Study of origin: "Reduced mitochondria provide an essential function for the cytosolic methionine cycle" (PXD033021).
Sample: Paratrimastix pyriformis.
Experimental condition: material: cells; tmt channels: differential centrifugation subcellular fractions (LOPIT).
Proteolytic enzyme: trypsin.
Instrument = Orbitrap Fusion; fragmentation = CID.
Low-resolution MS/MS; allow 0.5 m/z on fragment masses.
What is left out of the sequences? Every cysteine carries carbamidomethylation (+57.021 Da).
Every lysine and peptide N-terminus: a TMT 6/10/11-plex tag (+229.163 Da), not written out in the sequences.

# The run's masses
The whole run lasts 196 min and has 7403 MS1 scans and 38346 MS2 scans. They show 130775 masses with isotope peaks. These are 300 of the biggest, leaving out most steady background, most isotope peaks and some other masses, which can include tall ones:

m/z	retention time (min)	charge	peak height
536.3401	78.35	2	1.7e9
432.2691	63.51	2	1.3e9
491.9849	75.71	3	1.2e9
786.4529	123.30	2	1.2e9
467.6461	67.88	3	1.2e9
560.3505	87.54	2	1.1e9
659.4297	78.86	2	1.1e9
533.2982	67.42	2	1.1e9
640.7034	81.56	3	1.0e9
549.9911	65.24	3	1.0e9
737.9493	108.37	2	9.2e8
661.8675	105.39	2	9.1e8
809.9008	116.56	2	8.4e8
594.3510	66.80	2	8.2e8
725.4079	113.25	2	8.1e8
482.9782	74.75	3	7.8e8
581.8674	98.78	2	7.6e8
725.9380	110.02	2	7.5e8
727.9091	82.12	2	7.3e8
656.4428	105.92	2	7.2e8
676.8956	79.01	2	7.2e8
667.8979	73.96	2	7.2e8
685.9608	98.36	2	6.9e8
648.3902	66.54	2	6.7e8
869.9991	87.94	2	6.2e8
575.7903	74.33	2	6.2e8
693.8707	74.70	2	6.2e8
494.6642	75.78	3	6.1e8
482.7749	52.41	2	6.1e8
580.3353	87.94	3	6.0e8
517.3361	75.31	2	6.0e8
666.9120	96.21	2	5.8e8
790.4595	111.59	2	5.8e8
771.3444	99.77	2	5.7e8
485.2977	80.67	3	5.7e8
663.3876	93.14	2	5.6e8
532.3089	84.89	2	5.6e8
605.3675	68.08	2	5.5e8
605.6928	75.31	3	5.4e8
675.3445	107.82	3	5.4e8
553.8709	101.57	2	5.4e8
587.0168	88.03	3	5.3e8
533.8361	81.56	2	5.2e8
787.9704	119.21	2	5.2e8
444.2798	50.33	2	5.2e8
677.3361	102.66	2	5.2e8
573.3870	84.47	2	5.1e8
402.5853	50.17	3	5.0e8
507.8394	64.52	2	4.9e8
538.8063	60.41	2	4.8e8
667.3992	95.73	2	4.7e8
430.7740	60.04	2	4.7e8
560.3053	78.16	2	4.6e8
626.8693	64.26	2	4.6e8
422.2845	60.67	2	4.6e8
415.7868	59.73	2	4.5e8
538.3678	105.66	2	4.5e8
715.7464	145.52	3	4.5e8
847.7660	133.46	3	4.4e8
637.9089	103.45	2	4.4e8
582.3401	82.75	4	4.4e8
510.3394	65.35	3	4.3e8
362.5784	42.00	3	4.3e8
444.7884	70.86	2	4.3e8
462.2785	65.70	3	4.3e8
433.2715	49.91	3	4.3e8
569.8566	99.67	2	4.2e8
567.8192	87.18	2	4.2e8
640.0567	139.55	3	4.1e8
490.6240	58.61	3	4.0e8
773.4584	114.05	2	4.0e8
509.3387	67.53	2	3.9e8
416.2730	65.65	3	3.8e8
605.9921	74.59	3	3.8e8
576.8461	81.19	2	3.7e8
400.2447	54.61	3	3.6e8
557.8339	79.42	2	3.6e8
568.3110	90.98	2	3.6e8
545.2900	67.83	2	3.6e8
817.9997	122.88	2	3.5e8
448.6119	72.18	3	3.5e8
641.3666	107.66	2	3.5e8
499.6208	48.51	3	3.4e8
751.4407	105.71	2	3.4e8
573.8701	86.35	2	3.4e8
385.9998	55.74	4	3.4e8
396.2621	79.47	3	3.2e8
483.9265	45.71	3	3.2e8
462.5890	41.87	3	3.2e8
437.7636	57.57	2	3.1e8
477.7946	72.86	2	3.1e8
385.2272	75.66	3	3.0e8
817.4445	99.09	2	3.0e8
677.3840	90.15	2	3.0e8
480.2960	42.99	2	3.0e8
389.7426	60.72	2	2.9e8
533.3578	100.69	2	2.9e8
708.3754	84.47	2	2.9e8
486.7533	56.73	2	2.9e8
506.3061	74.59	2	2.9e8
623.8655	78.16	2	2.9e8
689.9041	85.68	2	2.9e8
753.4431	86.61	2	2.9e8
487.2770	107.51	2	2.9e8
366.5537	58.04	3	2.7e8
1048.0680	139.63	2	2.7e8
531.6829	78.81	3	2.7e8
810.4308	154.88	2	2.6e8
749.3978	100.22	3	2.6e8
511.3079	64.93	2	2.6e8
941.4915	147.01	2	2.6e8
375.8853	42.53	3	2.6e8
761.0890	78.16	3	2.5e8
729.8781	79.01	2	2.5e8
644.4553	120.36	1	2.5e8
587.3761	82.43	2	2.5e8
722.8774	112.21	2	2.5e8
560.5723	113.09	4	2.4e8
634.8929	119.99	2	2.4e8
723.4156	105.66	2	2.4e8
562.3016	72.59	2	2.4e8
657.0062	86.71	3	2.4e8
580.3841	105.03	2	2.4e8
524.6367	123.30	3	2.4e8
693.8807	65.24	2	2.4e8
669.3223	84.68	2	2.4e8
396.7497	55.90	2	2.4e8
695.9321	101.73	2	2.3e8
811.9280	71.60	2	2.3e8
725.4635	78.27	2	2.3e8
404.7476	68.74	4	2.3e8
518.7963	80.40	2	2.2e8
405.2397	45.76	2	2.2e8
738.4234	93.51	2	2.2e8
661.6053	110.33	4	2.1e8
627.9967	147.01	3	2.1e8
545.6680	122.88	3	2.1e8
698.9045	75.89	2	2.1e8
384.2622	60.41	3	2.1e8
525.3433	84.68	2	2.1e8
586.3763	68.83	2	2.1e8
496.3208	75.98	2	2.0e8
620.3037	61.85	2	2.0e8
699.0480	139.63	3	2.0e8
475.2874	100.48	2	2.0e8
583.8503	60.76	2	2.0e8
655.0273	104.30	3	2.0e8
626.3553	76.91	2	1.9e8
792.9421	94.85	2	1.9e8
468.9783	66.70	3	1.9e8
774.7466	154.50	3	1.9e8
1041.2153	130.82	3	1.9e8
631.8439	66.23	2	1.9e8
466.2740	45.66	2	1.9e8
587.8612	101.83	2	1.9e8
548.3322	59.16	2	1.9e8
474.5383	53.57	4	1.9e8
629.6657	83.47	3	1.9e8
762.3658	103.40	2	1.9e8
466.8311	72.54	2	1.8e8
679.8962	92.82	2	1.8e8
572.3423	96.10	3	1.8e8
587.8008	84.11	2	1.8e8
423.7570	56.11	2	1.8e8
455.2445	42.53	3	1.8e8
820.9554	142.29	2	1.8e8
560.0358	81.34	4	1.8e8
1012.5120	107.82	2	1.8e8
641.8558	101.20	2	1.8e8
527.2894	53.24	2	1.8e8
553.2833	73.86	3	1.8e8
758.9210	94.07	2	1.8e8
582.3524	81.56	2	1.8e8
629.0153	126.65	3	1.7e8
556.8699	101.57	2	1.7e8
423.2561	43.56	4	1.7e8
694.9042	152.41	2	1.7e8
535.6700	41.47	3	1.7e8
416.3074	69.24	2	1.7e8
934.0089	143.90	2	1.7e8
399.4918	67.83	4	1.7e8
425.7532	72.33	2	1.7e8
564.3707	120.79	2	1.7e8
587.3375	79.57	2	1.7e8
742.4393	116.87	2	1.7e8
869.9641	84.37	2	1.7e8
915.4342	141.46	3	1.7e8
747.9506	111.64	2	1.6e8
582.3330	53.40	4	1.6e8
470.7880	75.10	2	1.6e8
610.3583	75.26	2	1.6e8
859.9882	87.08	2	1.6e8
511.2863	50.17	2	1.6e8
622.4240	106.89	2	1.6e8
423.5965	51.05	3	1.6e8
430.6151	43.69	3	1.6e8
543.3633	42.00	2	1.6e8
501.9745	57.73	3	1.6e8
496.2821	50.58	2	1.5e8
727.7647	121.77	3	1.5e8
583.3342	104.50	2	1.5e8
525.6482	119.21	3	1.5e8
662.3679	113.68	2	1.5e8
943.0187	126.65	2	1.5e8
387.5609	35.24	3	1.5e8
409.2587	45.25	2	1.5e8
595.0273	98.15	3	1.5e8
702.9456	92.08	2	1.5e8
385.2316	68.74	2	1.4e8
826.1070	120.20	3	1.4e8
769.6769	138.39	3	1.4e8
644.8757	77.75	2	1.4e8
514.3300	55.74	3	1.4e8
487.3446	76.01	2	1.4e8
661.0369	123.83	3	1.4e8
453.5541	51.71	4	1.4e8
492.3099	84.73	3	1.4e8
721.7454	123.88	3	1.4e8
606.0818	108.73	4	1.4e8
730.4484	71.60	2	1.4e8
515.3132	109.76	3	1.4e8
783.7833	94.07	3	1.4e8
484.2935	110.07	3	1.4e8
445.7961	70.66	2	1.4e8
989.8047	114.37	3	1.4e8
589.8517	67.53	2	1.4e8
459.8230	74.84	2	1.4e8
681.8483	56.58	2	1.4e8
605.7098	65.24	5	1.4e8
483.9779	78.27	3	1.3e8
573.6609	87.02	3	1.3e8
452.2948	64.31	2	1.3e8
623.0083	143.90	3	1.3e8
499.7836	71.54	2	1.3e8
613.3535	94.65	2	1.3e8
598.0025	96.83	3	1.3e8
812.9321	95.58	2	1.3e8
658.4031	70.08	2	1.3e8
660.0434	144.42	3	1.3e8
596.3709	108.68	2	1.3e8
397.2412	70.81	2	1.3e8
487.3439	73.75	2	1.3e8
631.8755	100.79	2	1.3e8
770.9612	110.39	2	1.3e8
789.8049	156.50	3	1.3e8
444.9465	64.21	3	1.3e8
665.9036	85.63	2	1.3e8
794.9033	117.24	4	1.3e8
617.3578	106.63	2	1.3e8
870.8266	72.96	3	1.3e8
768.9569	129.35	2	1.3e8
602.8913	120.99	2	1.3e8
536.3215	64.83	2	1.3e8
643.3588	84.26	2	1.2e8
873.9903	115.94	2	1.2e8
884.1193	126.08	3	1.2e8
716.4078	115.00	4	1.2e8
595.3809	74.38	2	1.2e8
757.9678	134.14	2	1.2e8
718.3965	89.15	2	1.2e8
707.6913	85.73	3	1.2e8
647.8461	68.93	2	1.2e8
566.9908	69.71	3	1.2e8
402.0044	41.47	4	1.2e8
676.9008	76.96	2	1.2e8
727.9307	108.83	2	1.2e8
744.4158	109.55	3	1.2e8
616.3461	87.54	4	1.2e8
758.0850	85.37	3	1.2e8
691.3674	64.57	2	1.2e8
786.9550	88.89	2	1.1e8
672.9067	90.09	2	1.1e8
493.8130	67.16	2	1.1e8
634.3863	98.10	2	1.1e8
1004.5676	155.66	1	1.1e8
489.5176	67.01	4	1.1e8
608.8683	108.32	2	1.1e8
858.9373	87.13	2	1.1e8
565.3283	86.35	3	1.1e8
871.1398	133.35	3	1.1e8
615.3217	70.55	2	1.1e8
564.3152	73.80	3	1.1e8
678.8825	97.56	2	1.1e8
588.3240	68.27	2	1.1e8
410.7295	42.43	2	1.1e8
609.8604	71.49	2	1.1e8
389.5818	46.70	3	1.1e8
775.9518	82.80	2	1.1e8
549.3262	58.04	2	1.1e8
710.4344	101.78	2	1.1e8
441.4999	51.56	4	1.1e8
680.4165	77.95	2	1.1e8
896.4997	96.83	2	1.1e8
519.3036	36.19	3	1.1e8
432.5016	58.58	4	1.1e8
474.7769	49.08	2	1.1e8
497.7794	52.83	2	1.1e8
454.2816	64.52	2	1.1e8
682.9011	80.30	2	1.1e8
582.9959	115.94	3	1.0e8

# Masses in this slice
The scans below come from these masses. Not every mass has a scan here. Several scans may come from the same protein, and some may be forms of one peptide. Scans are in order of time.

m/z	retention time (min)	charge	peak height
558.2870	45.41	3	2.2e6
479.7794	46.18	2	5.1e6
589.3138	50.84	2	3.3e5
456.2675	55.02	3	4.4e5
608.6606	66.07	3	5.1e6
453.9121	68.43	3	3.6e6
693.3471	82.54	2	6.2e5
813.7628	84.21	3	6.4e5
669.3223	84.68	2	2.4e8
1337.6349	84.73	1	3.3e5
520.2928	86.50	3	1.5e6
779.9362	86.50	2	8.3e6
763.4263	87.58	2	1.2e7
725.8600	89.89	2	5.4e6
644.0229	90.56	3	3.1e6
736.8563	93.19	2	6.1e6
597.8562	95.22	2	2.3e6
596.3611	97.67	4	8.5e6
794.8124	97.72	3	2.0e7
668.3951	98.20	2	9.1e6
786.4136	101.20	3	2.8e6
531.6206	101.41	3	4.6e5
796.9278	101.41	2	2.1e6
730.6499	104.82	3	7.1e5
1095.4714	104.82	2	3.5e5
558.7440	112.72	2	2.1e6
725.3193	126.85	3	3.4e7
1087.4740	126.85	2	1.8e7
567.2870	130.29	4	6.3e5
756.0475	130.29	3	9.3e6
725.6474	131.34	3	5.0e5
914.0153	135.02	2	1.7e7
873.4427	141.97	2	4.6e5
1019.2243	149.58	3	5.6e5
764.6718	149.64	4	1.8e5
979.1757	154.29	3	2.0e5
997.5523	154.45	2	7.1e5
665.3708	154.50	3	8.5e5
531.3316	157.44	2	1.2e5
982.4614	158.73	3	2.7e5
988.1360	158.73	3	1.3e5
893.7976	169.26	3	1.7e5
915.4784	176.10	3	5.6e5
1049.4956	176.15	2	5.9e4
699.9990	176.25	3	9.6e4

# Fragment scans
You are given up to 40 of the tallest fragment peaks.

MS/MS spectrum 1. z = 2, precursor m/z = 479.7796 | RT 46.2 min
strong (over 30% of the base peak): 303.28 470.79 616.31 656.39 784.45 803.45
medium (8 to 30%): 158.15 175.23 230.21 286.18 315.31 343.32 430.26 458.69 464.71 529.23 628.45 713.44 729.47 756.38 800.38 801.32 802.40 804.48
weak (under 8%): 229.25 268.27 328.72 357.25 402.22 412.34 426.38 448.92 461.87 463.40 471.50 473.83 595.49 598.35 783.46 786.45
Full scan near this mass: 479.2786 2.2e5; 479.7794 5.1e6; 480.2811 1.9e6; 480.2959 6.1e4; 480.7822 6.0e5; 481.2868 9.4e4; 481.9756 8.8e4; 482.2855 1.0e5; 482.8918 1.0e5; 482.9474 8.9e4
Top hit: LSPEGAR - highly likely
From: Transaldolase (PAPYR_925, A0ABQ8UW30)
Marked peaks: b4 = 656.39 | y3 = 303.28 | y6 = 616.31 | b6 = 784.45 | precursor-H2O²⁺ = 470.79 | b2 = 430.26 | b1 = 343.32 | y1 = 175.23 | b5 = 713.44 | y5 = 529.23 | a1 = 315.31 | y3-NH3 = 286.18 | y1-NH3 = 158.15 | a4 = 628.45 | y2-NH3 = 229.25 | a2 = 402.22 | y6-H2O = 598.35 | b2-H2O = 412.34

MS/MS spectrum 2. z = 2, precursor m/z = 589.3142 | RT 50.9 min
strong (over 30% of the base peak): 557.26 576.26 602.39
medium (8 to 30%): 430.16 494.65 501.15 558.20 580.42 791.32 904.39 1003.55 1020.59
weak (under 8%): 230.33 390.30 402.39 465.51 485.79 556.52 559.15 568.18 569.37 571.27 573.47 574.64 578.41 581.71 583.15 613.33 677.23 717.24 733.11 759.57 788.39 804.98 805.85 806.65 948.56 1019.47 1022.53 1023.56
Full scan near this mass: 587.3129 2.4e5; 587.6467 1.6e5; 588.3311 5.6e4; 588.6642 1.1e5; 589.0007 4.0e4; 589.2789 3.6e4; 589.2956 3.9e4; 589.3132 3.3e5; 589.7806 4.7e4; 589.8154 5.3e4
Top hit: CADGSAIVR - almost certain
From: Gut-specific cysteine proteinase (PAPYR_6315, A0ABQ8UFJ1)
Marked peaks: b3 = 576.26 | y6 = 602.39 | precursor-H2O²⁺ = 580.42 | b7 = 904.39 | b6 = 791.32 | b8 = 1003.55 | b1 = 390.30 | y8 = 788.39

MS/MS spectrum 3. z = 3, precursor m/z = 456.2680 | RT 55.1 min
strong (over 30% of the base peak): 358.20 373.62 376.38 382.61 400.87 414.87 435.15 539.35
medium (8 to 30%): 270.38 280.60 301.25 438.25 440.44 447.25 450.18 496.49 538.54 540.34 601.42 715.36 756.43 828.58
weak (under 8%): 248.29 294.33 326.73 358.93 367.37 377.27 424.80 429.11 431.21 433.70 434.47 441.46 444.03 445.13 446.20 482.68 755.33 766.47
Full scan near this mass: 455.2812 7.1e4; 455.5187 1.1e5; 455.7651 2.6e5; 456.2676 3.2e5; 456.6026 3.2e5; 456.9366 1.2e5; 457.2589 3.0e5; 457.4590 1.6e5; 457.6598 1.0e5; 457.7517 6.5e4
Top hit: HYAGGIYK - almost certain
From: Gut-specific cysteine proteinase (PAPYR_6315, A0ABQ8UFJ1)
Marked peaks: y2 = 539.35 | b6²⁺ = 414.87 | y1 = 376.38 | b5²⁺ = 358.20 | b7²⁺ = 496.49 | y2²⁺ = 270.38 | b5 = 715.36 | y2 M+1 = 540.34 | b6 = 828.58 | b3²⁺ = 301.25 | b3 = 601.42 | y1 M+1 = 377.27 | y3²⁺ = 326.73 | y5 = 766.47 | b1 = 367.37

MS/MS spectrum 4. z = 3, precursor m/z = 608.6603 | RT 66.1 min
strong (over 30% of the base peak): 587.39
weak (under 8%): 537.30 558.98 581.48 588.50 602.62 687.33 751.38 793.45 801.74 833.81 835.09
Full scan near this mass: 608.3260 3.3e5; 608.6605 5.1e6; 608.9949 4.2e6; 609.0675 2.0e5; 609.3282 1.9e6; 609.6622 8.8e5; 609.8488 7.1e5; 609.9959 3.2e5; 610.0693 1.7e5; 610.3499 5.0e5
Top hit: KQWGDCM[Oxidation]VAVR - about even
From: Gut-specific cysteine proteinase (PAPYR_6315, A0ABQ8UFJ1), if the peptide is right
Marked peaks: b1 = 587.39 | b5²⁺ = 537.30 | b1 M+1 = 588.50 | precursor-H2O³⁺ = 602.62 | y6 = 751.38

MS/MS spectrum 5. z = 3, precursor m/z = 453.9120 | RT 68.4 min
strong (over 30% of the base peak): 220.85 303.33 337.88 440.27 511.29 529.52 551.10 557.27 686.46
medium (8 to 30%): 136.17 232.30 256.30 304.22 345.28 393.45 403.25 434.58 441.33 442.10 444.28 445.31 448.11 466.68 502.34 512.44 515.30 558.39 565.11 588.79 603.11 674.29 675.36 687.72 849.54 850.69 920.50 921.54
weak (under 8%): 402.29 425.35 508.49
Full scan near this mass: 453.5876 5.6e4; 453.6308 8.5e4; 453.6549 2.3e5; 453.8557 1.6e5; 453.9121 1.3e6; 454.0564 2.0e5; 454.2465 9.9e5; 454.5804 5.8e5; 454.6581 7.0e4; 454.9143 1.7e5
Top hit: DVLEYAHAGR - almost certain
From: Uncharacterized protein (PAPYR_7882, A0ABQ8UBU1)
Marked peaks: b4 = 686.46 | y4 = 440.27 | y6²⁺ = 337.88 | y3 = 303.33 | y4²⁺ = 220.85 | y5 = 511.29 | b3 = 557.27 | b7²⁺ or a3 = 529.52 | precursor-H2O³⁺ = 448.11 | b2 = 444.28 | y6 = 674.29 | b6 = 920.50 | b5 = 849.54 | Imm-Y = 136.17 | y4 M+1 = 441.33 | y5²⁺ = 256.30 | b8²⁺ = 565.11 | y7-H2O²⁺ = 393.45 | y2 = 232.30 | b6 M+1 = 921.54 | y5 M+1 = 512.44 | b5 M+1 = 850.69 | b3 M+1 = 558.39 | y6 M+1 = 675.36 | b2 M+1 = 445.31 | b1 = 345.28 | y9²⁺ = 508.49 | y7²⁺ = 402.29 | b5²⁺ = 425.35

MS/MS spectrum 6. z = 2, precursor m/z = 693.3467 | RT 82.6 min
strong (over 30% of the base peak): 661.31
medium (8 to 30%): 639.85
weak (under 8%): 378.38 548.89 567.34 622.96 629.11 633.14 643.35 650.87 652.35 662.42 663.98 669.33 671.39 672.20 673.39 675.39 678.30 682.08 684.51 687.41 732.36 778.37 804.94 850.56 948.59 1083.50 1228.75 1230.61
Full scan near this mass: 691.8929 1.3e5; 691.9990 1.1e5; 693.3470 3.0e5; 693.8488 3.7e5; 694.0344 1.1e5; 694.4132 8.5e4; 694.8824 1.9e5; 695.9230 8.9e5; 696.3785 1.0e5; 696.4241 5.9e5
Top hit: no reliable match

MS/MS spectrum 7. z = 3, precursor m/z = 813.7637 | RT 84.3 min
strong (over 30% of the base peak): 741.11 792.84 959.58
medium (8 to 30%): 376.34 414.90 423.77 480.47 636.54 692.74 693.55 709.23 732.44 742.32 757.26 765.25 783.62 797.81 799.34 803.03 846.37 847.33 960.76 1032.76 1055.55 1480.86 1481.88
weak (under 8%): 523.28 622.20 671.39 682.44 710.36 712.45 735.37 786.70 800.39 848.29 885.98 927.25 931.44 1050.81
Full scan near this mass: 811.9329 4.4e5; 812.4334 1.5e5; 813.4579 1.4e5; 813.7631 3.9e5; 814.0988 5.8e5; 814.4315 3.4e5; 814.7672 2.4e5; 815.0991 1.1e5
Top hit: AASYSHIPASGIQQEM[Oxidation]FK - almost certain
From: Gut-specific cysteine proteinase (PAPYR_6315, A0ABQ8UFJ1)
Marked peaks: y11²⁺ = 741.11 | b7 = 959.58 | b5 = 709.23 | b7 M+1 = 960.76 | b6²⁺ = 423.77 | b7²⁺ = 480.47 | b13²⁺ = 757.26 | b6 = 846.37 | y12²⁺ = 797.81 | y11 = 1480.86 | y11 M+1 = 1481.88 | y6 = 1055.55 | y1 = 376.34 | b6-H2O²⁺ = 414.90 | y10²⁺ or b12²⁺ = 692.74 | b17²⁺ = 1032.76 | b11²⁺ = 636.54 | y4 = 799.34 | y5 = 927.25 | b5 M+1 = 710.36 | a7 = 931.44 | y2 = 523.28 | b4 = 622.20

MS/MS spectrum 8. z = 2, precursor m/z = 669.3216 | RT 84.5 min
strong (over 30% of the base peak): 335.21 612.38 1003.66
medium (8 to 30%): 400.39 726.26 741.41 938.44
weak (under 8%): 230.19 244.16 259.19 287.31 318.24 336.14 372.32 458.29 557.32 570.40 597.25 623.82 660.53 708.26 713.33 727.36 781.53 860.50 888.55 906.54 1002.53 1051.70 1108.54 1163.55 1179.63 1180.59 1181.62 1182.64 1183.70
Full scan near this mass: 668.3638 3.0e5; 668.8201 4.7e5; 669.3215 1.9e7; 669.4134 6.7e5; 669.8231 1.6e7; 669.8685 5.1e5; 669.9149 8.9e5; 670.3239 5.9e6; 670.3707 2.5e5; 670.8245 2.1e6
Top hit: GLPDEFDCR - almost certain
From: Gut-specific cysteine proteinase (PAPYR_6315, A0ABQ8UFJ1)
Marked peaks: b7 = 1003.66 | y2 = 335.21 | b4 = 612.38 | y5 = 726.26 | y7 = 938.44 | b2 = 400.39 | b5 = 741.41 | y4 = 597.25 | a2 = 372.32 | b1 = 287.31 | y2-NH3 = 318.24 | b6 = 888.55 | precursor-H2O²⁺ = 660.53 | b8 = 1163.55 | y5 M+1 = 727.36

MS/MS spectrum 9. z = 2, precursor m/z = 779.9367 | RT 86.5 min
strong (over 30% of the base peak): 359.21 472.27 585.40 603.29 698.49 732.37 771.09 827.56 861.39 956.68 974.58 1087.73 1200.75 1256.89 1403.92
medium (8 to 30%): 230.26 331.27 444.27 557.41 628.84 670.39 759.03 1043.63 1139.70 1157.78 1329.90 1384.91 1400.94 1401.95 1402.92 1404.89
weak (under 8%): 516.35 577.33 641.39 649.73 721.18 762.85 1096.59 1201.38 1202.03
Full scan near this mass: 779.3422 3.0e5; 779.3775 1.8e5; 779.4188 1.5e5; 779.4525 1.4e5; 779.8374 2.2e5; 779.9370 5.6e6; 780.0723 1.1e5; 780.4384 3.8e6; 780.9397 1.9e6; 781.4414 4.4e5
Top hit: EILIEESNVQR - almost certain
From: Serine/threonine-protein phosphatase (PAPYR_9481, A0ABQ8UBW1)
Marked peaks: b3 = 585.40 | y9 = 1087.73 | precursor-H2O²⁺ = 771.09 | b4 = 698.49 | y8 = 974.58 | y5 = 603.29 | y7 = 861.39 | b5 = 827.56 | b2 = 472.27 | y10 = 1200.75 | b1 = 359.21 | b6 = 956.68 | y6 = 732.37 | b9 = 1256.89 | a1 = 331.27 | b8 = 1157.78 | b10 = 1384.91 | a2 = 444.27 | b7 = 1043.63 | b8-H2O = 1139.70 | a3 = 557.41 | a4 = 670.39 | y4 = 516.35

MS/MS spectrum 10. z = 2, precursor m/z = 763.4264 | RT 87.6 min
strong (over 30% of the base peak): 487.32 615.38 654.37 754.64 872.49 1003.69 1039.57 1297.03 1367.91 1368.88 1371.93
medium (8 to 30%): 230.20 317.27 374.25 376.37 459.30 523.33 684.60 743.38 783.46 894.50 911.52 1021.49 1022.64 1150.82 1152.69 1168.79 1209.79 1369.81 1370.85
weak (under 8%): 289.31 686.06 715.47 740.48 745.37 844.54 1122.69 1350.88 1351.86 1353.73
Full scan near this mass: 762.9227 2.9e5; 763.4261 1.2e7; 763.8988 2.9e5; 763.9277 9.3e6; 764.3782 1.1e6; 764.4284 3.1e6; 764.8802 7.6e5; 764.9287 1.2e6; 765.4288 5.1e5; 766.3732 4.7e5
Top hit: SGIQQEMFK - almost certain
From: Gut-specific cysteine proteinase (PAPYR_6315, A0ABQ8UFJ1)
Marked peaks: precursor-H2O²⁺ = 754.64 | y3 = 654.37 | b6 = 872.49 | y6 = 1039.57 | b3 = 487.32 | b7 = 1003.69 | b4 = 615.38 | y2 = 523.33 | y1 = 376.37 | y8 = 1209.79 | y4 = 783.46 | y5 = 911.52 | b5 = 743.38 | a3 = 459.30 | b2 = 374.25 | y6-H2O = 1021.49 | b1 = 317.27 | y7 = 1152.69 | y5-NH3 = 894.50 | a6 = 844.54 | a1 = 289.31 | a5 = 715.47 | a8 = 1122.69

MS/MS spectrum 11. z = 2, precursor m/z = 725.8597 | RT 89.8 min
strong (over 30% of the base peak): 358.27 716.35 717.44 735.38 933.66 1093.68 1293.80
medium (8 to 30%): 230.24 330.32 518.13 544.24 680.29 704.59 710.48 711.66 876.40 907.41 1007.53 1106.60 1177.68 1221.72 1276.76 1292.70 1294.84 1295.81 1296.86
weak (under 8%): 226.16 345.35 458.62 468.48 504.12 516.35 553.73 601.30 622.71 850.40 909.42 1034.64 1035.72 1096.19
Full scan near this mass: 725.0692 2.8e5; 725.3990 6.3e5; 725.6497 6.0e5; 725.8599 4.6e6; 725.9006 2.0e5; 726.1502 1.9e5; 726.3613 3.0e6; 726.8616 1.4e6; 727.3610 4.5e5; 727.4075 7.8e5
Top hit: QWGDCMVAVR - almost certain
From: Gut-specific cysteine proteinase (PAPYR_6315, A0ABQ8UFJ1)
Marked peaks: b4 = 716.35 | y6 = 735.38 | y9 = 1093.68 | b4 M+1 = 717.44 | b1 = 358.27 | y8 = 907.41 | b9 = 1276.76 | b8 = 1177.68 | b6 = 1007.53 | b7 = 1106.60 | b2 = 544.24 | a1 = 330.32 | b5 = 876.40 | b3 = 601.30 | a2 = 516.35 | y7 = 850.40 | y3 = 345.35

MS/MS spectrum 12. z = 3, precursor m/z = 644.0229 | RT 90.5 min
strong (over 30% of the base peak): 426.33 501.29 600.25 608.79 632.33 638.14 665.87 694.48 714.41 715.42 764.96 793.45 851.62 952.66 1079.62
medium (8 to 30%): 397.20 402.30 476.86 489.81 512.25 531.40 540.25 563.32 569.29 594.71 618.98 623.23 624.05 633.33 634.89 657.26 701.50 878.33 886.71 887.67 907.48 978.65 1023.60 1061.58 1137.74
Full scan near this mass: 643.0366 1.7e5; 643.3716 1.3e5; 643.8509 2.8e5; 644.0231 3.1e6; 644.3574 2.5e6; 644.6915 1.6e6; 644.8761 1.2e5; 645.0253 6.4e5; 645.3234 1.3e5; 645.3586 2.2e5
Top hit: GYLMVNATHNVVLNR - almost certain
From: Radial spoke head protein 9 homolog (PAPYR_6266, A0ABQ8UFW8)
Marked peaks: y6 = 714.41 | precursor-H2O³⁺ = 638.14 | y7 = 851.62 | b4 = 694.48 | b10²⁺ = 665.87 | y7²⁺ = 426.33 | y4 = 501.29 | b5 = 793.45 | b8 = 1079.62 | b12²⁺ = 764.96 | b9²⁺ = 608.79 | y8 = 952.66 | b7²⁺ = 489.81 | b7 = 978.65 | b6 = 907.48 | b3 = 563.32 | y10²⁺ = 569.29 | y3 = 402.30 | y8²⁺ = 476.86 | y11²⁺ = 618.98 | y9²⁺ = 512.25 | b8-H2O = 1061.58 | y10 = 1137.74 | y9 = 1023.60 | b14²⁺ = 878.33 | b8²⁺ = 540.25 | b8-H2O²⁺ = 531.40

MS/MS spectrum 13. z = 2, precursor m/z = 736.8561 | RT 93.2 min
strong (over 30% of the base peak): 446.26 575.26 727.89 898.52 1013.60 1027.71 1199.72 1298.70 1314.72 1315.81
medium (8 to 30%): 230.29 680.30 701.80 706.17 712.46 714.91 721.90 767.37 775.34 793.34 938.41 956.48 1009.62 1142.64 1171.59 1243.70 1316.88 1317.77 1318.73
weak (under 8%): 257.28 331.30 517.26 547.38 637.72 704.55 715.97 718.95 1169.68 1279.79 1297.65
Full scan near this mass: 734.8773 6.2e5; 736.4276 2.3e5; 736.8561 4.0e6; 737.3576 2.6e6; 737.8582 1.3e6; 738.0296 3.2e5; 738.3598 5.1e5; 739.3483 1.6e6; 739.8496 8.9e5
Top hit: TDEMSYGWVR - almost certain
From: Cation Diffusion Facilitator (PAPYR_6479, A0ABQ8UFA7)
Marked peaks: y8 = 1027.71 | b2 = 446.26 | precursor-H2O²⁺ = 727.89 | b7 = 1013.60 | y7 = 898.52 | b8 = 1199.72 | b3 = 575.26 | b9 = 1298.70 | y9 = 1142.64 | b4 = 706.17 | b5 = 793.34 | b6 = 956.48 | y6 = 767.37 | a8 = 1171.59 | b5-H2O = 775.34 | y5 = 680.30 | y8-H2O = 1009.62 | b6-H2O = 938.41 | y4 = 517.26 | b1 = 331.30 | a3 = 547.38 | y2-NH3 = 257.28

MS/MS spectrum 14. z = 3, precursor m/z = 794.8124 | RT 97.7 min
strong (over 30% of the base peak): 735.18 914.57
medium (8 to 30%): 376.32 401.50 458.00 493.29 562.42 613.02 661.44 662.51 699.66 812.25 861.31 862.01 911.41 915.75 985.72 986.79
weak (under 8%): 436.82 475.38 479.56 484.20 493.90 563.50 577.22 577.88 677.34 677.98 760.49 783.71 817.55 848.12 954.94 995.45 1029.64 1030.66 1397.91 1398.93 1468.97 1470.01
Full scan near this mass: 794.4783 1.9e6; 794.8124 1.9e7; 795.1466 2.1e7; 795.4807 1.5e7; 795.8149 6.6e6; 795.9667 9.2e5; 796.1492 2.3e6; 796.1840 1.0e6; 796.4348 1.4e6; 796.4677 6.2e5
Top hit: KVDAIPAAEDPGVVSVK - almost certain
From: Transaldolase (PAPYR_925, A0ABQ8UW30)
Marked peaks: b10²⁺ = 735.18 | y7 = 914.57 | y4 = 661.44 | y7 M+1 = 915.75 | y12²⁺ = 699.66 | y3 = 562.42 | b14²⁺ = 911.41 | b5 = 985.72 | b3²⁺ = 401.50 | b5²⁺ = 493.29 | b12²⁺ = 812.25 | b5 M+1 = 986.79 | y7²⁺ = 458.00 | b8²⁺ = 613.02 | y4 M+1 = 662.51 | b13²⁺ = 861.31 | y1 = 376.32 | b9²⁺ = 677.34 | b10 M+1 = 1470.01 | y3 M+1 = 563.50 | b10 = 1468.97 | y2 = 475.38 | y8 = 1029.64 | b4²⁺ = 436.82 | y6 = 817.55 | y12 = 1397.91 | y5 = 760.49 | y8 M+1 = 1030.66

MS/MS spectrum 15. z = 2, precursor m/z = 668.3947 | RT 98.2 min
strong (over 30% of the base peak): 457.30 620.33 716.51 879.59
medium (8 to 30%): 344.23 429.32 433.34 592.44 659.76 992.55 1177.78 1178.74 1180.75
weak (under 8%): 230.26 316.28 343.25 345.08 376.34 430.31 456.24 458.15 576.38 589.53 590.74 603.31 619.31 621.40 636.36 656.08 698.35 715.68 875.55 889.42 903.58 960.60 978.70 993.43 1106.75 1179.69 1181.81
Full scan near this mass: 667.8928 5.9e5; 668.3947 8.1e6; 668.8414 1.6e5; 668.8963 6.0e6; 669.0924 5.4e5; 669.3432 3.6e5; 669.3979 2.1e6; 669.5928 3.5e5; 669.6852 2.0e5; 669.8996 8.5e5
Top hit: NIYPWGK - almost certain
From: Radial spoke head protein 9 homolog (PAPYR_6266, A0ABQ8UFW8)
Marked peaks: y4 = 716.51 | b3 = 620.33 | y5 = 879.59 | b2 = 457.30 | precursor-H2O²⁺ = 659.76 | b1 = 344.23 | a2 = 429.32 | y2 = 433.34 | y6 = 992.55 | a3 = 592.44 | y3 = 619.31 | b3 M+1 = 621.40 | y1 = 376.34 | b5 = 903.58 | y6 M+1 = 993.43 | a1 = 316.28 | b6 = 960.60 | b3-NH3 = 603.31 | b2 M+1 = 458.15

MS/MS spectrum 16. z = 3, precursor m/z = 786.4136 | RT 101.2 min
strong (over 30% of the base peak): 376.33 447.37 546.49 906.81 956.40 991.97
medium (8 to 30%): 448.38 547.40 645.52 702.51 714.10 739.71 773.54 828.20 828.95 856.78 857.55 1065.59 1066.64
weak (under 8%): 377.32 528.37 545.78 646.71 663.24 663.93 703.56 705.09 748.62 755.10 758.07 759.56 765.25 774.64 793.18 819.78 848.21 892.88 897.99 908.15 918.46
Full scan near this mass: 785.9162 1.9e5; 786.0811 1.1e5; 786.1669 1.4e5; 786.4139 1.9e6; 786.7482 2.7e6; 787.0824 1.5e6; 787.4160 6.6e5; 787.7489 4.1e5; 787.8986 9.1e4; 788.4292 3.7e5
Top hit: GLATDACM[Oxidation]PYTSAAGVVAK - almost certain
From: Gut-specific cysteine proteinase (PAPYR_6315, A0ABQ8UFJ1)
Marked peaks: b16²⁺ = 906.81 | b17²⁺ = 956.40 | b18²⁺ = 991.97 | y3 = 546.49 | y2 = 447.37 | y1 = 376.33 | y5 = 702.51 | b11²⁺ = 714.10 | b8 = 1065.59 | b15²⁺ = 856.78 | b8 M+1 = 1066.64 | y3 M+1 = 547.40 | y2 M+1 = 448.38 | y6 = 773.54 | y4 = 645.52 | y5 M+1 = 703.56 | y1 M+1 = 377.32 | b7 = 918.46 | y3-H2O = 528.37

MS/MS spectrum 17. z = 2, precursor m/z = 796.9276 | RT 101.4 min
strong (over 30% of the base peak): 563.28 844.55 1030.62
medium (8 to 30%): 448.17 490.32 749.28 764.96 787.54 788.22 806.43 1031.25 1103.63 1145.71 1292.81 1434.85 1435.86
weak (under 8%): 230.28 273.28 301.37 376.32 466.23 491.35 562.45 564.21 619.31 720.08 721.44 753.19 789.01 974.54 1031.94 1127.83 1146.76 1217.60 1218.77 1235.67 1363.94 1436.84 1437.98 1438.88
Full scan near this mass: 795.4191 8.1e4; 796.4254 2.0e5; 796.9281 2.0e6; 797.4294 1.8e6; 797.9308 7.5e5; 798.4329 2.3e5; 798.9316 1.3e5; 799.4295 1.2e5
Top hit: AFDWGPAENK - almost certain
From: Carboxylic ester hydrolase (PAPYR_3443, A0ABQ8UQT9)
Marked peaks: b3 = 563.28 | y7 = 1030.62 | y6 = 844.55 | y5 = 787.54 | precursor-H2O²⁺ = 788.22 | b4 = 749.28 | y2 = 490.32 | b8 = 1103.63 | y8 = 1145.71 | b2 = 448.17 | b5 = 806.43 | y9 = 1292.81 | b1 = 301.37 | y3 = 619.31 | b3 M+1 = 564.21 | y1 = 376.32 | b9 = 1217.60 | b7 = 974.54 | b9 M+1 = 1218.77 | y8-H2O = 1127.83 | a4 = 721.44 | y8 M+1 = 1146.76 | y2 M+1 = 491.35 | a1 = 273.28

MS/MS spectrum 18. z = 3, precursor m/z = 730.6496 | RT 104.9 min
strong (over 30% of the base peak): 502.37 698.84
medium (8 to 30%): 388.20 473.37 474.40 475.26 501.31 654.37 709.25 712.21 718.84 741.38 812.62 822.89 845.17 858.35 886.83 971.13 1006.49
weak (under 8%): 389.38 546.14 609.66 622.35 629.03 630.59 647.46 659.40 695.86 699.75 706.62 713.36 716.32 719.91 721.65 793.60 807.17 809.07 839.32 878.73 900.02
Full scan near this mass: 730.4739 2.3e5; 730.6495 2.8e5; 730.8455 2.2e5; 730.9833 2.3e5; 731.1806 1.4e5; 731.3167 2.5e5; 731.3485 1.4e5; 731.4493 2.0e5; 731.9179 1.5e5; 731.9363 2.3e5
Top hit: GTNECDIESM[Oxidation]VYAGPAAC - highly likely
From: Gut-specific cysteine proteinase (PAPYR_6315, A0ABQ8UFJ1)
Marked peaks: b3 = 502.37 | b13²⁺ = 858.35 | b16²⁺ = 971.13 | b17²⁺ = 1006.49 | b14²⁺ = 886.83 | b11²⁺ = 741.38 | b12²⁺ = 822.89 | a3 = 474.40 | b2 = 388.20 | y7 = 709.25 | y6 = 546.14

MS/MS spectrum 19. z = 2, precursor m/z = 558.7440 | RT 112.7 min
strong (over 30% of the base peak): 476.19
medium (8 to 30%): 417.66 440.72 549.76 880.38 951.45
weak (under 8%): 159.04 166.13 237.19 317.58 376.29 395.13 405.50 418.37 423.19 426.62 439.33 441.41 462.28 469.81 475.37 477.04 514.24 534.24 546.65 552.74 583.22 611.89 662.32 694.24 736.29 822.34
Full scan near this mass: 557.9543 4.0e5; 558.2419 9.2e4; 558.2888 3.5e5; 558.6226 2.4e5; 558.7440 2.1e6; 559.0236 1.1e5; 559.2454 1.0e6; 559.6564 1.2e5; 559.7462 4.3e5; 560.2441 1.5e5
Top hit: CGSCWAF - almost certain
From: Gut-specific cysteine proteinase (PAPYR_6315, A0ABQ8UFJ1)
Marked peaks: b5 = 880.38 | b6 = 951.45 | precursor-H2O²⁺ = 549.76 | y2 = 237.19 | b4 = 694.24 | y1 = 166.13 | b3 = 534.24 | y3 = 423.19

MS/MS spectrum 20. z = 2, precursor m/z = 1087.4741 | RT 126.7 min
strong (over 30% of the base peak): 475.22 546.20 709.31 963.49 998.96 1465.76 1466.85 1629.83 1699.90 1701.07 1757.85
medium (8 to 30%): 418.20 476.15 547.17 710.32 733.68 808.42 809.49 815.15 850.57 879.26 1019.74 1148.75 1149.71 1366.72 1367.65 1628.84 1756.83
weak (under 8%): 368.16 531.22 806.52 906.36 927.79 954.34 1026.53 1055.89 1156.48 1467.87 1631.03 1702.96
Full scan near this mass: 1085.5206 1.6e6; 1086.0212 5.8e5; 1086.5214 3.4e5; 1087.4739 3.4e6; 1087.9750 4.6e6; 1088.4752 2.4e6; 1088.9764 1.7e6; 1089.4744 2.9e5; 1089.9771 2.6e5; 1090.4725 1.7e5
Top hit: GTNECDIESMVYAGPAAC - highly likely
From: Gut-specific cysteine proteinase (PAPYR_6315, A0ABQ8UFJ1)
Marked peaks: y7 = 709.31 | y5 = 475.22 | b11 = 1465.76 | b13 = 1699.90 | y6 = 546.20 | b12 = 1628.84 | y7 M+1 = 710.32 | y4 = 418.20 | y5 M+1 = 476.15 | b10 = 1366.72 | b14 = 1756.83 | b10 M+1 = 1367.65 | y8 = 808.42 | b7 = 1019.74 | b8 = 1148.75 | y8 M+1 = 809.49 | b8 M+1 = 1149.71 | y6 M+1 = 547.17 | b6 = 906.36 | y10 = 1026.53

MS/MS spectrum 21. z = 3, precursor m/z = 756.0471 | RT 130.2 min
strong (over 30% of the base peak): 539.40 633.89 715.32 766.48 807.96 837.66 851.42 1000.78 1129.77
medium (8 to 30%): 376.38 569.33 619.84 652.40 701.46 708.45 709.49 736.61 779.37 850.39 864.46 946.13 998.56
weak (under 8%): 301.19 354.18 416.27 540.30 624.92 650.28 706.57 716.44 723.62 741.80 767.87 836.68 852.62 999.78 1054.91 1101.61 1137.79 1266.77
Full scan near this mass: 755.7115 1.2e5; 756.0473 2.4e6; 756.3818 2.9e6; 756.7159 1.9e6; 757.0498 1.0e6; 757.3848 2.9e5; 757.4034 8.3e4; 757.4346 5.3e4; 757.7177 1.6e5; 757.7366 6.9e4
Against scan 3, the neutral mass is about 899.34 Da heavier. The peaks in common include scan 3's y1, y2 and y5. Moved by the same mass, divided by the ion's charge: scan 3's b1 to 1266.77 (b8 here), b5²⁺ to 807.96 (b12²⁺ here), b6²⁺ to 864.46 (b13²⁺ here), b7²⁺ to 946.13 (b14²⁺ here).
Top hit: DVYEDFMHYAGGIYK - almost certain
From: Gut-specific cysteine proteinase (PAPYR_6315, A0ABQ8UFJ1)
Marked peaks: b8²⁺ = 633.89 | b9²⁺ = 715.32 | y6 = 837.66 | b7 = 1129.77 | y5 = 766.48 | y2 = 539.40 | y7 = 1000.78 | b5 = 851.42 | b12²⁺ = 807.96 | b13²⁺ = 864.46 | y4 = 709.49 | b11²⁺ = 779.37 | y10²⁺ or a4 = 708.45 | b6 = 998.56 | y8²⁺ = 569.33 | y1 = 376.38 | b14²⁺ = 946.13 | y3 = 652.40 | b4 = 736.61 | b9-H2O²⁺ = 706.57 | y8 = 1137.79 | y2 M+1 = 540.30 | b8-H2O²⁺ = 624.92 | b8 = 1266.77 | a2 = 416.27

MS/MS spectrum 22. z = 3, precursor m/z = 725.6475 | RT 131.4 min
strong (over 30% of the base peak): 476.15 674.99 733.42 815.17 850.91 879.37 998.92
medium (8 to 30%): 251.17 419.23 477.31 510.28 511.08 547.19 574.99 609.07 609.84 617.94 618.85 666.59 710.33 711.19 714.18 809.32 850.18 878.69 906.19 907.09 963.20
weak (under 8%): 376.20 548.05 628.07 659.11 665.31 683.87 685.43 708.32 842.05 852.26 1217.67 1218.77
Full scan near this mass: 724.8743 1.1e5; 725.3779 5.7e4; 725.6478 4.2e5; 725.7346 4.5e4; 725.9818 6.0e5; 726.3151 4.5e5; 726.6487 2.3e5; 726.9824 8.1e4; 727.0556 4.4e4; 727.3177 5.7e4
Top hit: no confident match

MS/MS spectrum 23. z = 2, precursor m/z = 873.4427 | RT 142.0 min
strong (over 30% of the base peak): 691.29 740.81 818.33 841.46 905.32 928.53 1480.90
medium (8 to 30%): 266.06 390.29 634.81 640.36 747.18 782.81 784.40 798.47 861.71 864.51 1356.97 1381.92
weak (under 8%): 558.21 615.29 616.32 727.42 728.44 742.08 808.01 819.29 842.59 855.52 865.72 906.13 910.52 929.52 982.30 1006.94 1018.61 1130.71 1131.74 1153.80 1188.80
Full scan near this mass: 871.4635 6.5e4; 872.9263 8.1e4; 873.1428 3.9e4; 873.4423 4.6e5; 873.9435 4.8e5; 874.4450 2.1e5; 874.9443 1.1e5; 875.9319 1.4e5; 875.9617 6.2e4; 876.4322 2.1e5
Top hit: CPAGLLSPQDLVSC - almost certain
From: Gut-specific cysteine proteinase (PAPYR_6315, A0ABQ8UFJ1)
Marked peaks: b6 = 841.46 | y8 = 905.32 | b7 = 928.53 | b12 = 1480.90 | y7 = 818.33 | y2 = 266.06 | precursor-H2O²⁺ = 864.51 | b1 = 390.29 | b11 = 1381.92 | y13 = 1356.97 | b5 = 728.44 | y8 M+1 = 906.13 | b6 M+1 = 842.59 | y9 = 1018.61 | y10 = 1131.74 | b3 = 558.21 | b4 = 615.29 | y7 M+1 = 819.29 | b7 M+1 = 929.52 | y11 = 1188.80 | b7-H2O = 910.52 | b9 = 1153.80

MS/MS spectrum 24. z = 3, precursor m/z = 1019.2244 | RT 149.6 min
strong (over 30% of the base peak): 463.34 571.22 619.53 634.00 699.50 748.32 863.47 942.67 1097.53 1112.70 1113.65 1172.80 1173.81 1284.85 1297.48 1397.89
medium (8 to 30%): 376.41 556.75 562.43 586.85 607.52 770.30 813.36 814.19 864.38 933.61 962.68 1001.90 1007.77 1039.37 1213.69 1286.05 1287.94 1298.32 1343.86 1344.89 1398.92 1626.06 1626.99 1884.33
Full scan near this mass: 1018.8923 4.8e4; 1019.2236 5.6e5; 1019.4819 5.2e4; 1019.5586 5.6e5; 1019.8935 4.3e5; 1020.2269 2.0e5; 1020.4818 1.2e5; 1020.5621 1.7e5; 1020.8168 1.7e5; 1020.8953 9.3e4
Top hit: DLIAQDQVTALDLSGNPLVDEGVSK - almost certain
From: Uncharacterized protein (PAPYR_3595, A0ABQ8UP40)
Marked peaks: y9 = 1172.80 | y6 = 863.47 | b19²⁺ = 1097.53 | y2 = 463.34 | b23²⁺ = 1297.48 | y4 = 619.53 | y9 M+1 = 1173.81 | b3 = 571.22 | b8 = 1112.70 | b11 = 1397.89 | b10 = 1284.85 | b16²⁺ = 942.67 | b11²⁺ = 699.50 | b8 M+1 = 1113.65 | y5 or b12-H2O²⁺ = 748.32 | y6 M+1 = 864.38 | y1 = 376.41 | b16-H2O²⁺ = 933.61 | b11 M+1 = 1398.92 | b13²⁺ = 813.36 | y9²⁺ = 586.85 | b16 = 1884.33 | y11 = 1343.86 | b9 = 1213.69 | b9²⁺ = 607.52 | b13 = 1626.06 | b10 M+1 = 1286.05 | b5 = 770.30 | y3 = 562.43 | b13 M+1 = 1626.99 | y11 M+1 = 1344.89 | y7 = 962.68

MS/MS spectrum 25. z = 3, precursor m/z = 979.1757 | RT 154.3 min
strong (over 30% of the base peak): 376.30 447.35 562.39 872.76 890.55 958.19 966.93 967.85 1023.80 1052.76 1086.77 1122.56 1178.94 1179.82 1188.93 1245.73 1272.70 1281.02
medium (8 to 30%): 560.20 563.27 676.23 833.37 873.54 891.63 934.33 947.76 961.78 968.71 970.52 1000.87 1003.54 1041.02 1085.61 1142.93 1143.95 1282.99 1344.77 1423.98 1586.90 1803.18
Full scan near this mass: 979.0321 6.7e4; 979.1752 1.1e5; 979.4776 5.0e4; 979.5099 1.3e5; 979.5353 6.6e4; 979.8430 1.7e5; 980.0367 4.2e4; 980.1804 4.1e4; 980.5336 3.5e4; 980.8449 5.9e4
Top hit: LCNNGPDGTSVTCDVLLGCLLAK - highly likely
From: Cadherin-like beta sandwich domain-containing protein (PAPYR_7962, A0ABQ8UBT5)
Marked peaks: b22²⁺ = 1281.02 | b17²⁺ = 1023.80 | y1 = 376.30 | y6 = 890.55 | b20-H2O²⁺ = 1179.82 | b20²⁺ = 1188.93 | b16-H2O²⁺ = 958.19 | b16²⁺ = 966.93 | y2 = 447.35 | y6 M+1 = 891.63 | b11 = 1344.77 | y7 = 1003.54 | y3 = 560.20 | y5 = 833.37

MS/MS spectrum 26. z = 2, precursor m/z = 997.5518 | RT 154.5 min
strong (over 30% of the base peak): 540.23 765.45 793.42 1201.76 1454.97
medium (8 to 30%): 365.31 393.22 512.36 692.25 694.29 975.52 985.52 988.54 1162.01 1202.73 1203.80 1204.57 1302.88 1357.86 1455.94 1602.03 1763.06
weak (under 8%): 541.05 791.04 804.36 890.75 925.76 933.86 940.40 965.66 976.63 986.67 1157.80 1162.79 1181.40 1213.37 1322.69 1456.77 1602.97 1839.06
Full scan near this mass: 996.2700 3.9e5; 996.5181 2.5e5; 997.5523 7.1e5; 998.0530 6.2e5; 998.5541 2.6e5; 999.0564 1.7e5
Top hit: YFPGVPLTVVPTFDGR - almost certain
From: tRNA(His) guanylyltransferase (PAPYR_9458, A0ABQ8UFG1)
Marked peaks: y11 = 1201.76 | y14 = 1454.97 | b5 = 793.42 | b2 = 540.23 | a5 = 765.45 | b4 = 694.29 | b1 = 393.22 | b14 = 1763.06 | y6 = 692.25 | b10 = 1302.88 | y11 M+1 = 1202.73 | y13 = 1357.86 | y15 = 1602.03 | a7 = 975.52 | precursor-H2O²⁺ = 988.54 | y14 M+1 = 1455.94 | a2 = 512.36 | b7-H2O = 985.52 | a1 = 365.31 | y15 M+1 = 1602.97 | b2 M+1 = 541.05 | b7-H2O M+1 = 986.67

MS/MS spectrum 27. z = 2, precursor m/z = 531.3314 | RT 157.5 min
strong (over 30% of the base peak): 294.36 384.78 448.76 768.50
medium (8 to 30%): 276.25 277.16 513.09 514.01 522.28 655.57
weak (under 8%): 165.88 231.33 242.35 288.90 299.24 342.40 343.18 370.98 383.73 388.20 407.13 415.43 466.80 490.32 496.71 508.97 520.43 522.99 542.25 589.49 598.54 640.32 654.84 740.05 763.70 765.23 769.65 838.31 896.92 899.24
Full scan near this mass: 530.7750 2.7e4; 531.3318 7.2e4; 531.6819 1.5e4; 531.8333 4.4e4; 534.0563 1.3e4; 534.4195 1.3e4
Top hit: unassigned

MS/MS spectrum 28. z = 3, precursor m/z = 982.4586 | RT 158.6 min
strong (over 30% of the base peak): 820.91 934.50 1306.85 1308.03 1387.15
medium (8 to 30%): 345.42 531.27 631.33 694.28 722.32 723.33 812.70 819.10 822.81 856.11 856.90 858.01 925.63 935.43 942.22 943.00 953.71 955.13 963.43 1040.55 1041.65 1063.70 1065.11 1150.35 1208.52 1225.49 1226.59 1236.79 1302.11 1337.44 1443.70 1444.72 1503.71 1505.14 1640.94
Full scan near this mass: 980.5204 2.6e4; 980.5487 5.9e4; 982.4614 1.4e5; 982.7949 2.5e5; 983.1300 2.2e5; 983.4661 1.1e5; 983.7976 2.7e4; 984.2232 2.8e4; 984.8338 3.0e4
Top hit: DFLDTIEGDAPVGCWSMQYDAAVR - almost certain
From: Radial spoke head protein 9 homolog (PAPYR_6266, A0ABQ8UFW8)
Marked peaks: b10 = 1306.85 | b6 = 934.50 | b15²⁺ or y8 = 953.71 | b7 = 1063.70 | b19²⁺ or y10-H2O = 1208.52 | y12²⁺ = 722.32 | y9 = 1040.55 | y15²⁺ = 856.11 | y6 or y11²⁺ = 694.28 | y5 = 531.27 | y3 or b1 = 345.42 | y12 = 1443.70 | y17²⁺ = 942.22 | b6 M+1 = 935.43

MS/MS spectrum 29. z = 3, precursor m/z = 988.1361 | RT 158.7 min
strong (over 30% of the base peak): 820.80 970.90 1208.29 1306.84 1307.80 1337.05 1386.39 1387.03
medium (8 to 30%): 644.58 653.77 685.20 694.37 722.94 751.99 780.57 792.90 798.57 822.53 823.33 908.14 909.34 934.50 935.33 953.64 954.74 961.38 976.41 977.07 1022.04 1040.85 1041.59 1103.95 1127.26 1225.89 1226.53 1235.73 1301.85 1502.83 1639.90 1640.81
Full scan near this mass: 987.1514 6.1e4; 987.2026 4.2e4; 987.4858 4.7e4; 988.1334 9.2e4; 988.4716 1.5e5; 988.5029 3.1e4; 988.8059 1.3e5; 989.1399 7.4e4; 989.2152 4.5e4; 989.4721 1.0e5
Top hit: DFLDTIEGDAPVGCWSM[Oxidation]QYDAAVR at M+1 - more likely than not / DFLDTIEGDAPVGCW[Oxidation]SMQYDAAVR at M+1 - less likely
The doubt is over which residue is modified.
From: Radial spoke head protein 9 homolog (PAPYR_6266, A0ABQ8UFW8), if the peptide is right
Marked peaks for the leading candidate: b10 = 1306.84 | b15²⁺ = 953.64 | b6 = 934.50 | y6 = 694.37 | b12 = 1502.83 | b9 or y22²⁺ = 1235.73 | b6 M+1 = 935.33 | b12²⁺ = 751.99 | y7 = 822.53

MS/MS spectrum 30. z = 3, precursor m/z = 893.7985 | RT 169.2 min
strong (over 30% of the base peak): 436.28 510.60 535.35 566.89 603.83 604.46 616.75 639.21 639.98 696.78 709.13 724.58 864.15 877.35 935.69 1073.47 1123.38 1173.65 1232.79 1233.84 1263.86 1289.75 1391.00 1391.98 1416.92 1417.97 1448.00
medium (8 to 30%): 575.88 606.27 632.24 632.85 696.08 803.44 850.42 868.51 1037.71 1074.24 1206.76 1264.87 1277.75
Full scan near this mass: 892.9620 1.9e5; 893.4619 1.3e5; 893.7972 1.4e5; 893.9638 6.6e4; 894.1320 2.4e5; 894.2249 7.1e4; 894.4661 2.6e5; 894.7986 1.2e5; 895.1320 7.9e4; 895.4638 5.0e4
Top hit: YEDELLDVALGPSLSELAVTCR - highly likely
From: Uncharacterized protein (PAPYR_1460, A0ABQ8URN7)
Marked peaks: b11²⁺ = 724.58 | y3 = 436.28 | y8 = 935.69 | b10 = 1391.00 | y4 = 535.35 | y11 = 1232.79 | b14-H2O²⁺ = 864.15 | b18²⁺ = 1073.47 | y11 M+1 = 1233.84 | b10 M+1 = 1391.98 | y12 = 1289.75 | y11²⁺ = 616.75 | b11 = 1448.00 | b9 = 1277.75 | b10²⁺ = 696.08 | y5 = 606.27 | b8 = 1206.76 | b17²⁺ = 1037.71

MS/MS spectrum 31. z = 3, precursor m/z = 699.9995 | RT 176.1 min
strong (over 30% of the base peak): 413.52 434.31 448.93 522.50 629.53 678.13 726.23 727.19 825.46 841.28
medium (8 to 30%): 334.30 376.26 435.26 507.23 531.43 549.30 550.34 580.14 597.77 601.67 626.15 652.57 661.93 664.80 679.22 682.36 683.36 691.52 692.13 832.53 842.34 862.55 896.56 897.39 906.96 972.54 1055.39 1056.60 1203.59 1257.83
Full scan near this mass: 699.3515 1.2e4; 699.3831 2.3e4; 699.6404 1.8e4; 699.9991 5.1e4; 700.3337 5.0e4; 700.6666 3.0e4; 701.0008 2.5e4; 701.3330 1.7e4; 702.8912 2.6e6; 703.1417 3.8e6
Top hit: NGPVEVAFDVYEDFMH - almost certain
From: Gut-specific cysteine proteinase (PAPYR_6315, A0ABQ8UFJ1)
Marked peaks: b10²⁺ = 629.53 | b7²⁺ = 448.93 | b6²⁺ = 413.52 | y6 = 841.28 | y5 = 678.13 | y3 = 434.31 | b8²⁺ = 522.50 | b5 = 726.23 | b6 = 825.46 | b9²⁺ or b4-NH3 = 580.14 | y6 M+1 = 842.34 | y4 = 549.30 | b7 = 896.56 | y8 = 1055.39 | y9²⁺ = 601.67 | b7 M+1 = 897.39 | y5 M+1 = 679.22 | b10 = 1257.83 | y3 M+1 = 435.26

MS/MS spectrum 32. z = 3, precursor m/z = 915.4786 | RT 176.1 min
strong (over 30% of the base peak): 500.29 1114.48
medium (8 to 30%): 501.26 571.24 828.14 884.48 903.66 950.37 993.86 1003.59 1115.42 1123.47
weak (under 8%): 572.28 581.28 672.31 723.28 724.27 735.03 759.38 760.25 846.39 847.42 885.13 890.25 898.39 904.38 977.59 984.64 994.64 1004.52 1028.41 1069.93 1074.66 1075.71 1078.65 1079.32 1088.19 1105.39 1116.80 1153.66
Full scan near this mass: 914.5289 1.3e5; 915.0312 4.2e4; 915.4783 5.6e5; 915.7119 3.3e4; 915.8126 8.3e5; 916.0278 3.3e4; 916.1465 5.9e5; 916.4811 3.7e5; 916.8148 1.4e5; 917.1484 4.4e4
Top hit: GCDNLTIAPALLDALMSSTAPVER - highly likely
From: Transaldolase (PAPYR_925, A0ABQ8UW30)
Marked peaks: b20-H2O²⁺ = 1114.48 | y4 = 500.29 | b20²⁺ = 1123.47 | b16²⁺ = 950.37 | y4 M+1 = 501.26 | y5 = 571.24 | b17²⁺ = 993.86 | b14²⁺ = 828.14 | b7 = 1003.59 | b15²⁺ = 884.48 | y8 = 846.39 | b8 = 1074.66 | b19-H2O²⁺ = 1078.65 | b7 M+1 = 1004.52 | y7 = 759.38 | y6 = 672.31 | y9 = 977.59 | b8 M+1 = 1075.71 | y5 M+1 = 572.28 | b12²⁺ = 735.03 | y11²⁺ = 581.28 | b6 = 890.25 | y7 M+1 = 760.25 | y8 M+1 = 847.42

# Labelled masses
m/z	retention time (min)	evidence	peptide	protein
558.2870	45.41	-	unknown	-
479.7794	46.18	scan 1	LSPEGAR	Transaldolase (A0ABQ8UW30)
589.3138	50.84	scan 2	CADGSAIVR	Gut-specific cysteine proteinase (A0ABQ8UFJ1)
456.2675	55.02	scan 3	HYAGGIYK	Gut-specific cysteine proteinase (A0ABQ8UFJ1)
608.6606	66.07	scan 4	KQWGDCM[Oxidation]VAVR (uncertain)	Gut-specific cysteine proteinase (A0ABQ8UFJ1), if the peptide is right
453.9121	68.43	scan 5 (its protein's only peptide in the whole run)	DVLEYAHAGR	Uncharacterized protein (A0ABQ8UBU1) (rests on one peptide)
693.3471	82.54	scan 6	unknown	-
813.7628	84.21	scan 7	AASYSHIPASGIQQEM[Oxidation]FK	Gut-specific cysteine proteinase (A0ABQ8UFJ1)
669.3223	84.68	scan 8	GLPDEFDCR	Gut-specific cysteine proteinase (A0ABQ8UFJ1)
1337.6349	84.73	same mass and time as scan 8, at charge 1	GLPDEFDCR	Gut-specific cysteine proteinase (A0ABQ8UFJ1)
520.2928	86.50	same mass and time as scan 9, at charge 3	EILIEESNVQR	Serine/threonine-protein phosphatase (A0ABQ8UBW1)
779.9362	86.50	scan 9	EILIEESNVQR	Serine/threonine-protein phosphatase (A0ABQ8UBW1)
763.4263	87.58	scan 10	SGIQQEMFK	Gut-specific cysteine proteinase (A0ABQ8UFJ1)
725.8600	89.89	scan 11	QWGDCMVAVR	Gut-specific cysteine proteinase (A0ABQ8UFJ1)
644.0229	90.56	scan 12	GYLMVNATHNVVLNR	Radial spoke head protein 9 homolog (A0ABQ8UFW8)
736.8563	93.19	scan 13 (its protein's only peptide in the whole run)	TDEMSYGWVR	Cation Diffusion Facilitator (A0ABQ8UFA7) (rests on one peptide)
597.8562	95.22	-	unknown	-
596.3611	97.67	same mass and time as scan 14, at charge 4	KVDAIPAAEDPGVVSVK	Transaldolase (A0ABQ8UW30)
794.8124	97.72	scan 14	KVDAIPAAEDPGVVSVK	Transaldolase (A0ABQ8UW30)
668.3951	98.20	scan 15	NIYPWGK	Radial spoke head protein 9 homolog (A0ABQ8UFW8)
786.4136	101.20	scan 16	GLATDACM[Oxidation]PYTSAAGVVAK	Gut-specific cysteine proteinase (A0ABQ8UFJ1)
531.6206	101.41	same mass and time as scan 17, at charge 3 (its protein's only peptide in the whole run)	AFDWGPAENK	Carboxylic ester hydrolase (A0ABQ8UQT9) (rests on one peptide)
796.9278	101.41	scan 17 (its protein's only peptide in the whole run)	AFDWGPAENK	Carboxylic ester hydrolase (A0ABQ8UQT9) (rests on one peptide)
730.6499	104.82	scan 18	GTNECDIESM[Oxidation]VYAGPAAC	Gut-specific cysteine proteinase (A0ABQ8UFJ1)
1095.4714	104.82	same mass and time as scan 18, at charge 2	GTNECDIESM[Oxidation]VYAGPAAC	Gut-specific cysteine proteinase (A0ABQ8UFJ1)
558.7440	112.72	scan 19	CGSCWAF	Gut-specific cysteine proteinase (A0ABQ8UFJ1)
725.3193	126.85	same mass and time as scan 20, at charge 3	GTNECDIESMVYAGPAAC	Gut-specific cysteine proteinase (A0ABQ8UFJ1)
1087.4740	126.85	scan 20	GTNECDIESMVYAGPAAC	Gut-specific cysteine proteinase (A0ABQ8UFJ1)
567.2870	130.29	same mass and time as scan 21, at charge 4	DVYEDFMHYAGGIYK	Gut-specific cysteine proteinase (A0ABQ8UFJ1)
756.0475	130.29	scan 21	DVYEDFMHYAGGIYK	Gut-specific cysteine proteinase (A0ABQ8UFJ1)
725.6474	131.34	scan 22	unknown	-
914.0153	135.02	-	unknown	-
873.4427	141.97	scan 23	CPAGLLSPQDLVSC	Gut-specific cysteine proteinase (A0ABQ8UFJ1)
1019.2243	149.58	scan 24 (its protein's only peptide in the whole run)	DLIAQDQVTALDLSGNPLVDEGVSK	Uncharacterized protein (A0ABQ8UP40) (rests on one peptide)
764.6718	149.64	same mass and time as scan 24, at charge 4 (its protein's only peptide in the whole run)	DLIAQDQVTALDLSGNPLVDEGVSK	Uncharacterized protein (A0ABQ8UP40) (rests on one peptide)
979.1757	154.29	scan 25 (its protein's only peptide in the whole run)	LCNNGPDGTSVTCDVLLGCLLAK	Cadherin-like beta sandwich domain-containing protein (A0ABQ8UBT5) (rests on one peptide)
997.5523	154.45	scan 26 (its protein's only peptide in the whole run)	YFPGVPLTVVPTFDGR	tRNA(His) guanylyltransferase (A0ABQ8UFG1) (rests on one peptide)
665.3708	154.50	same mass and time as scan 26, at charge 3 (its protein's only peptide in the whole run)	YFPGVPLTVVPTFDGR	tRNA(His) guanylyltransferase (A0ABQ8UFG1) (rests on one peptide)
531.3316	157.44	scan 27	unknown	-
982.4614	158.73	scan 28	DFLDTIEGDAPVGCWSMQYDAAVR	Radial spoke head protein 9 homolog (A0ABQ8UFW8)
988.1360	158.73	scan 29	DFLDTIEGDAPVGCWSM[Oxidation]QYDAAVR at M+1 (uncertain)	Radial spoke head protein 9 homolog (A0ABQ8UFW8), if the peptide is right
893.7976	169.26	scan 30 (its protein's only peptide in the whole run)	YEDELLDVALGPSLSELAVTCR	Uncharacterized protein (A0ABQ8URN7) (rests on one peptide)
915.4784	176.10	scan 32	GCDNLTIAPALLDALMSSTAPVER	Transaldolase (A0ABQ8UW30)
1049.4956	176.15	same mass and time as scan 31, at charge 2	NGPVEVAFDVYEDFMH	Gut-specific cysteine proteinase (A0ABQ8UFJ1)
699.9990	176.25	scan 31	NGPVEVAFDVYEDFMH	Gut-specific cysteine proteinase (A0ABQ8UFJ1)

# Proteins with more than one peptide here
- Scans 1, 14 and 32: 3 peptides of Transaldolase (PAPYR_925, A0ABQ8UW30). These scans cover residues 682-698, 729-752 and 754-760 of its 812 residues.
- Scans 2, 3, 7, 8, 10, 11, 16, 18, 19, 20, 21, 23 and 31: 12 peptides of Gut-specific cysteine proteinase (PAPYR_6315, A0ABQ8UFJ1). These scans cover residues 72-80, 82-91, 96-102, 117-130, 153-171, 176-184, 187-227 and 274-291 of its 291 residues. Scan 4 may belong here too.
- Scans 12, 15 and 28: 3 peptides of Radial spoke head protein 9 homolog (PAPYR_6266, A0ABQ8UFW8). These scans cover residues 39-45, 190-204 and 245-268 of its 359 residues. Scan 29 may belong here too.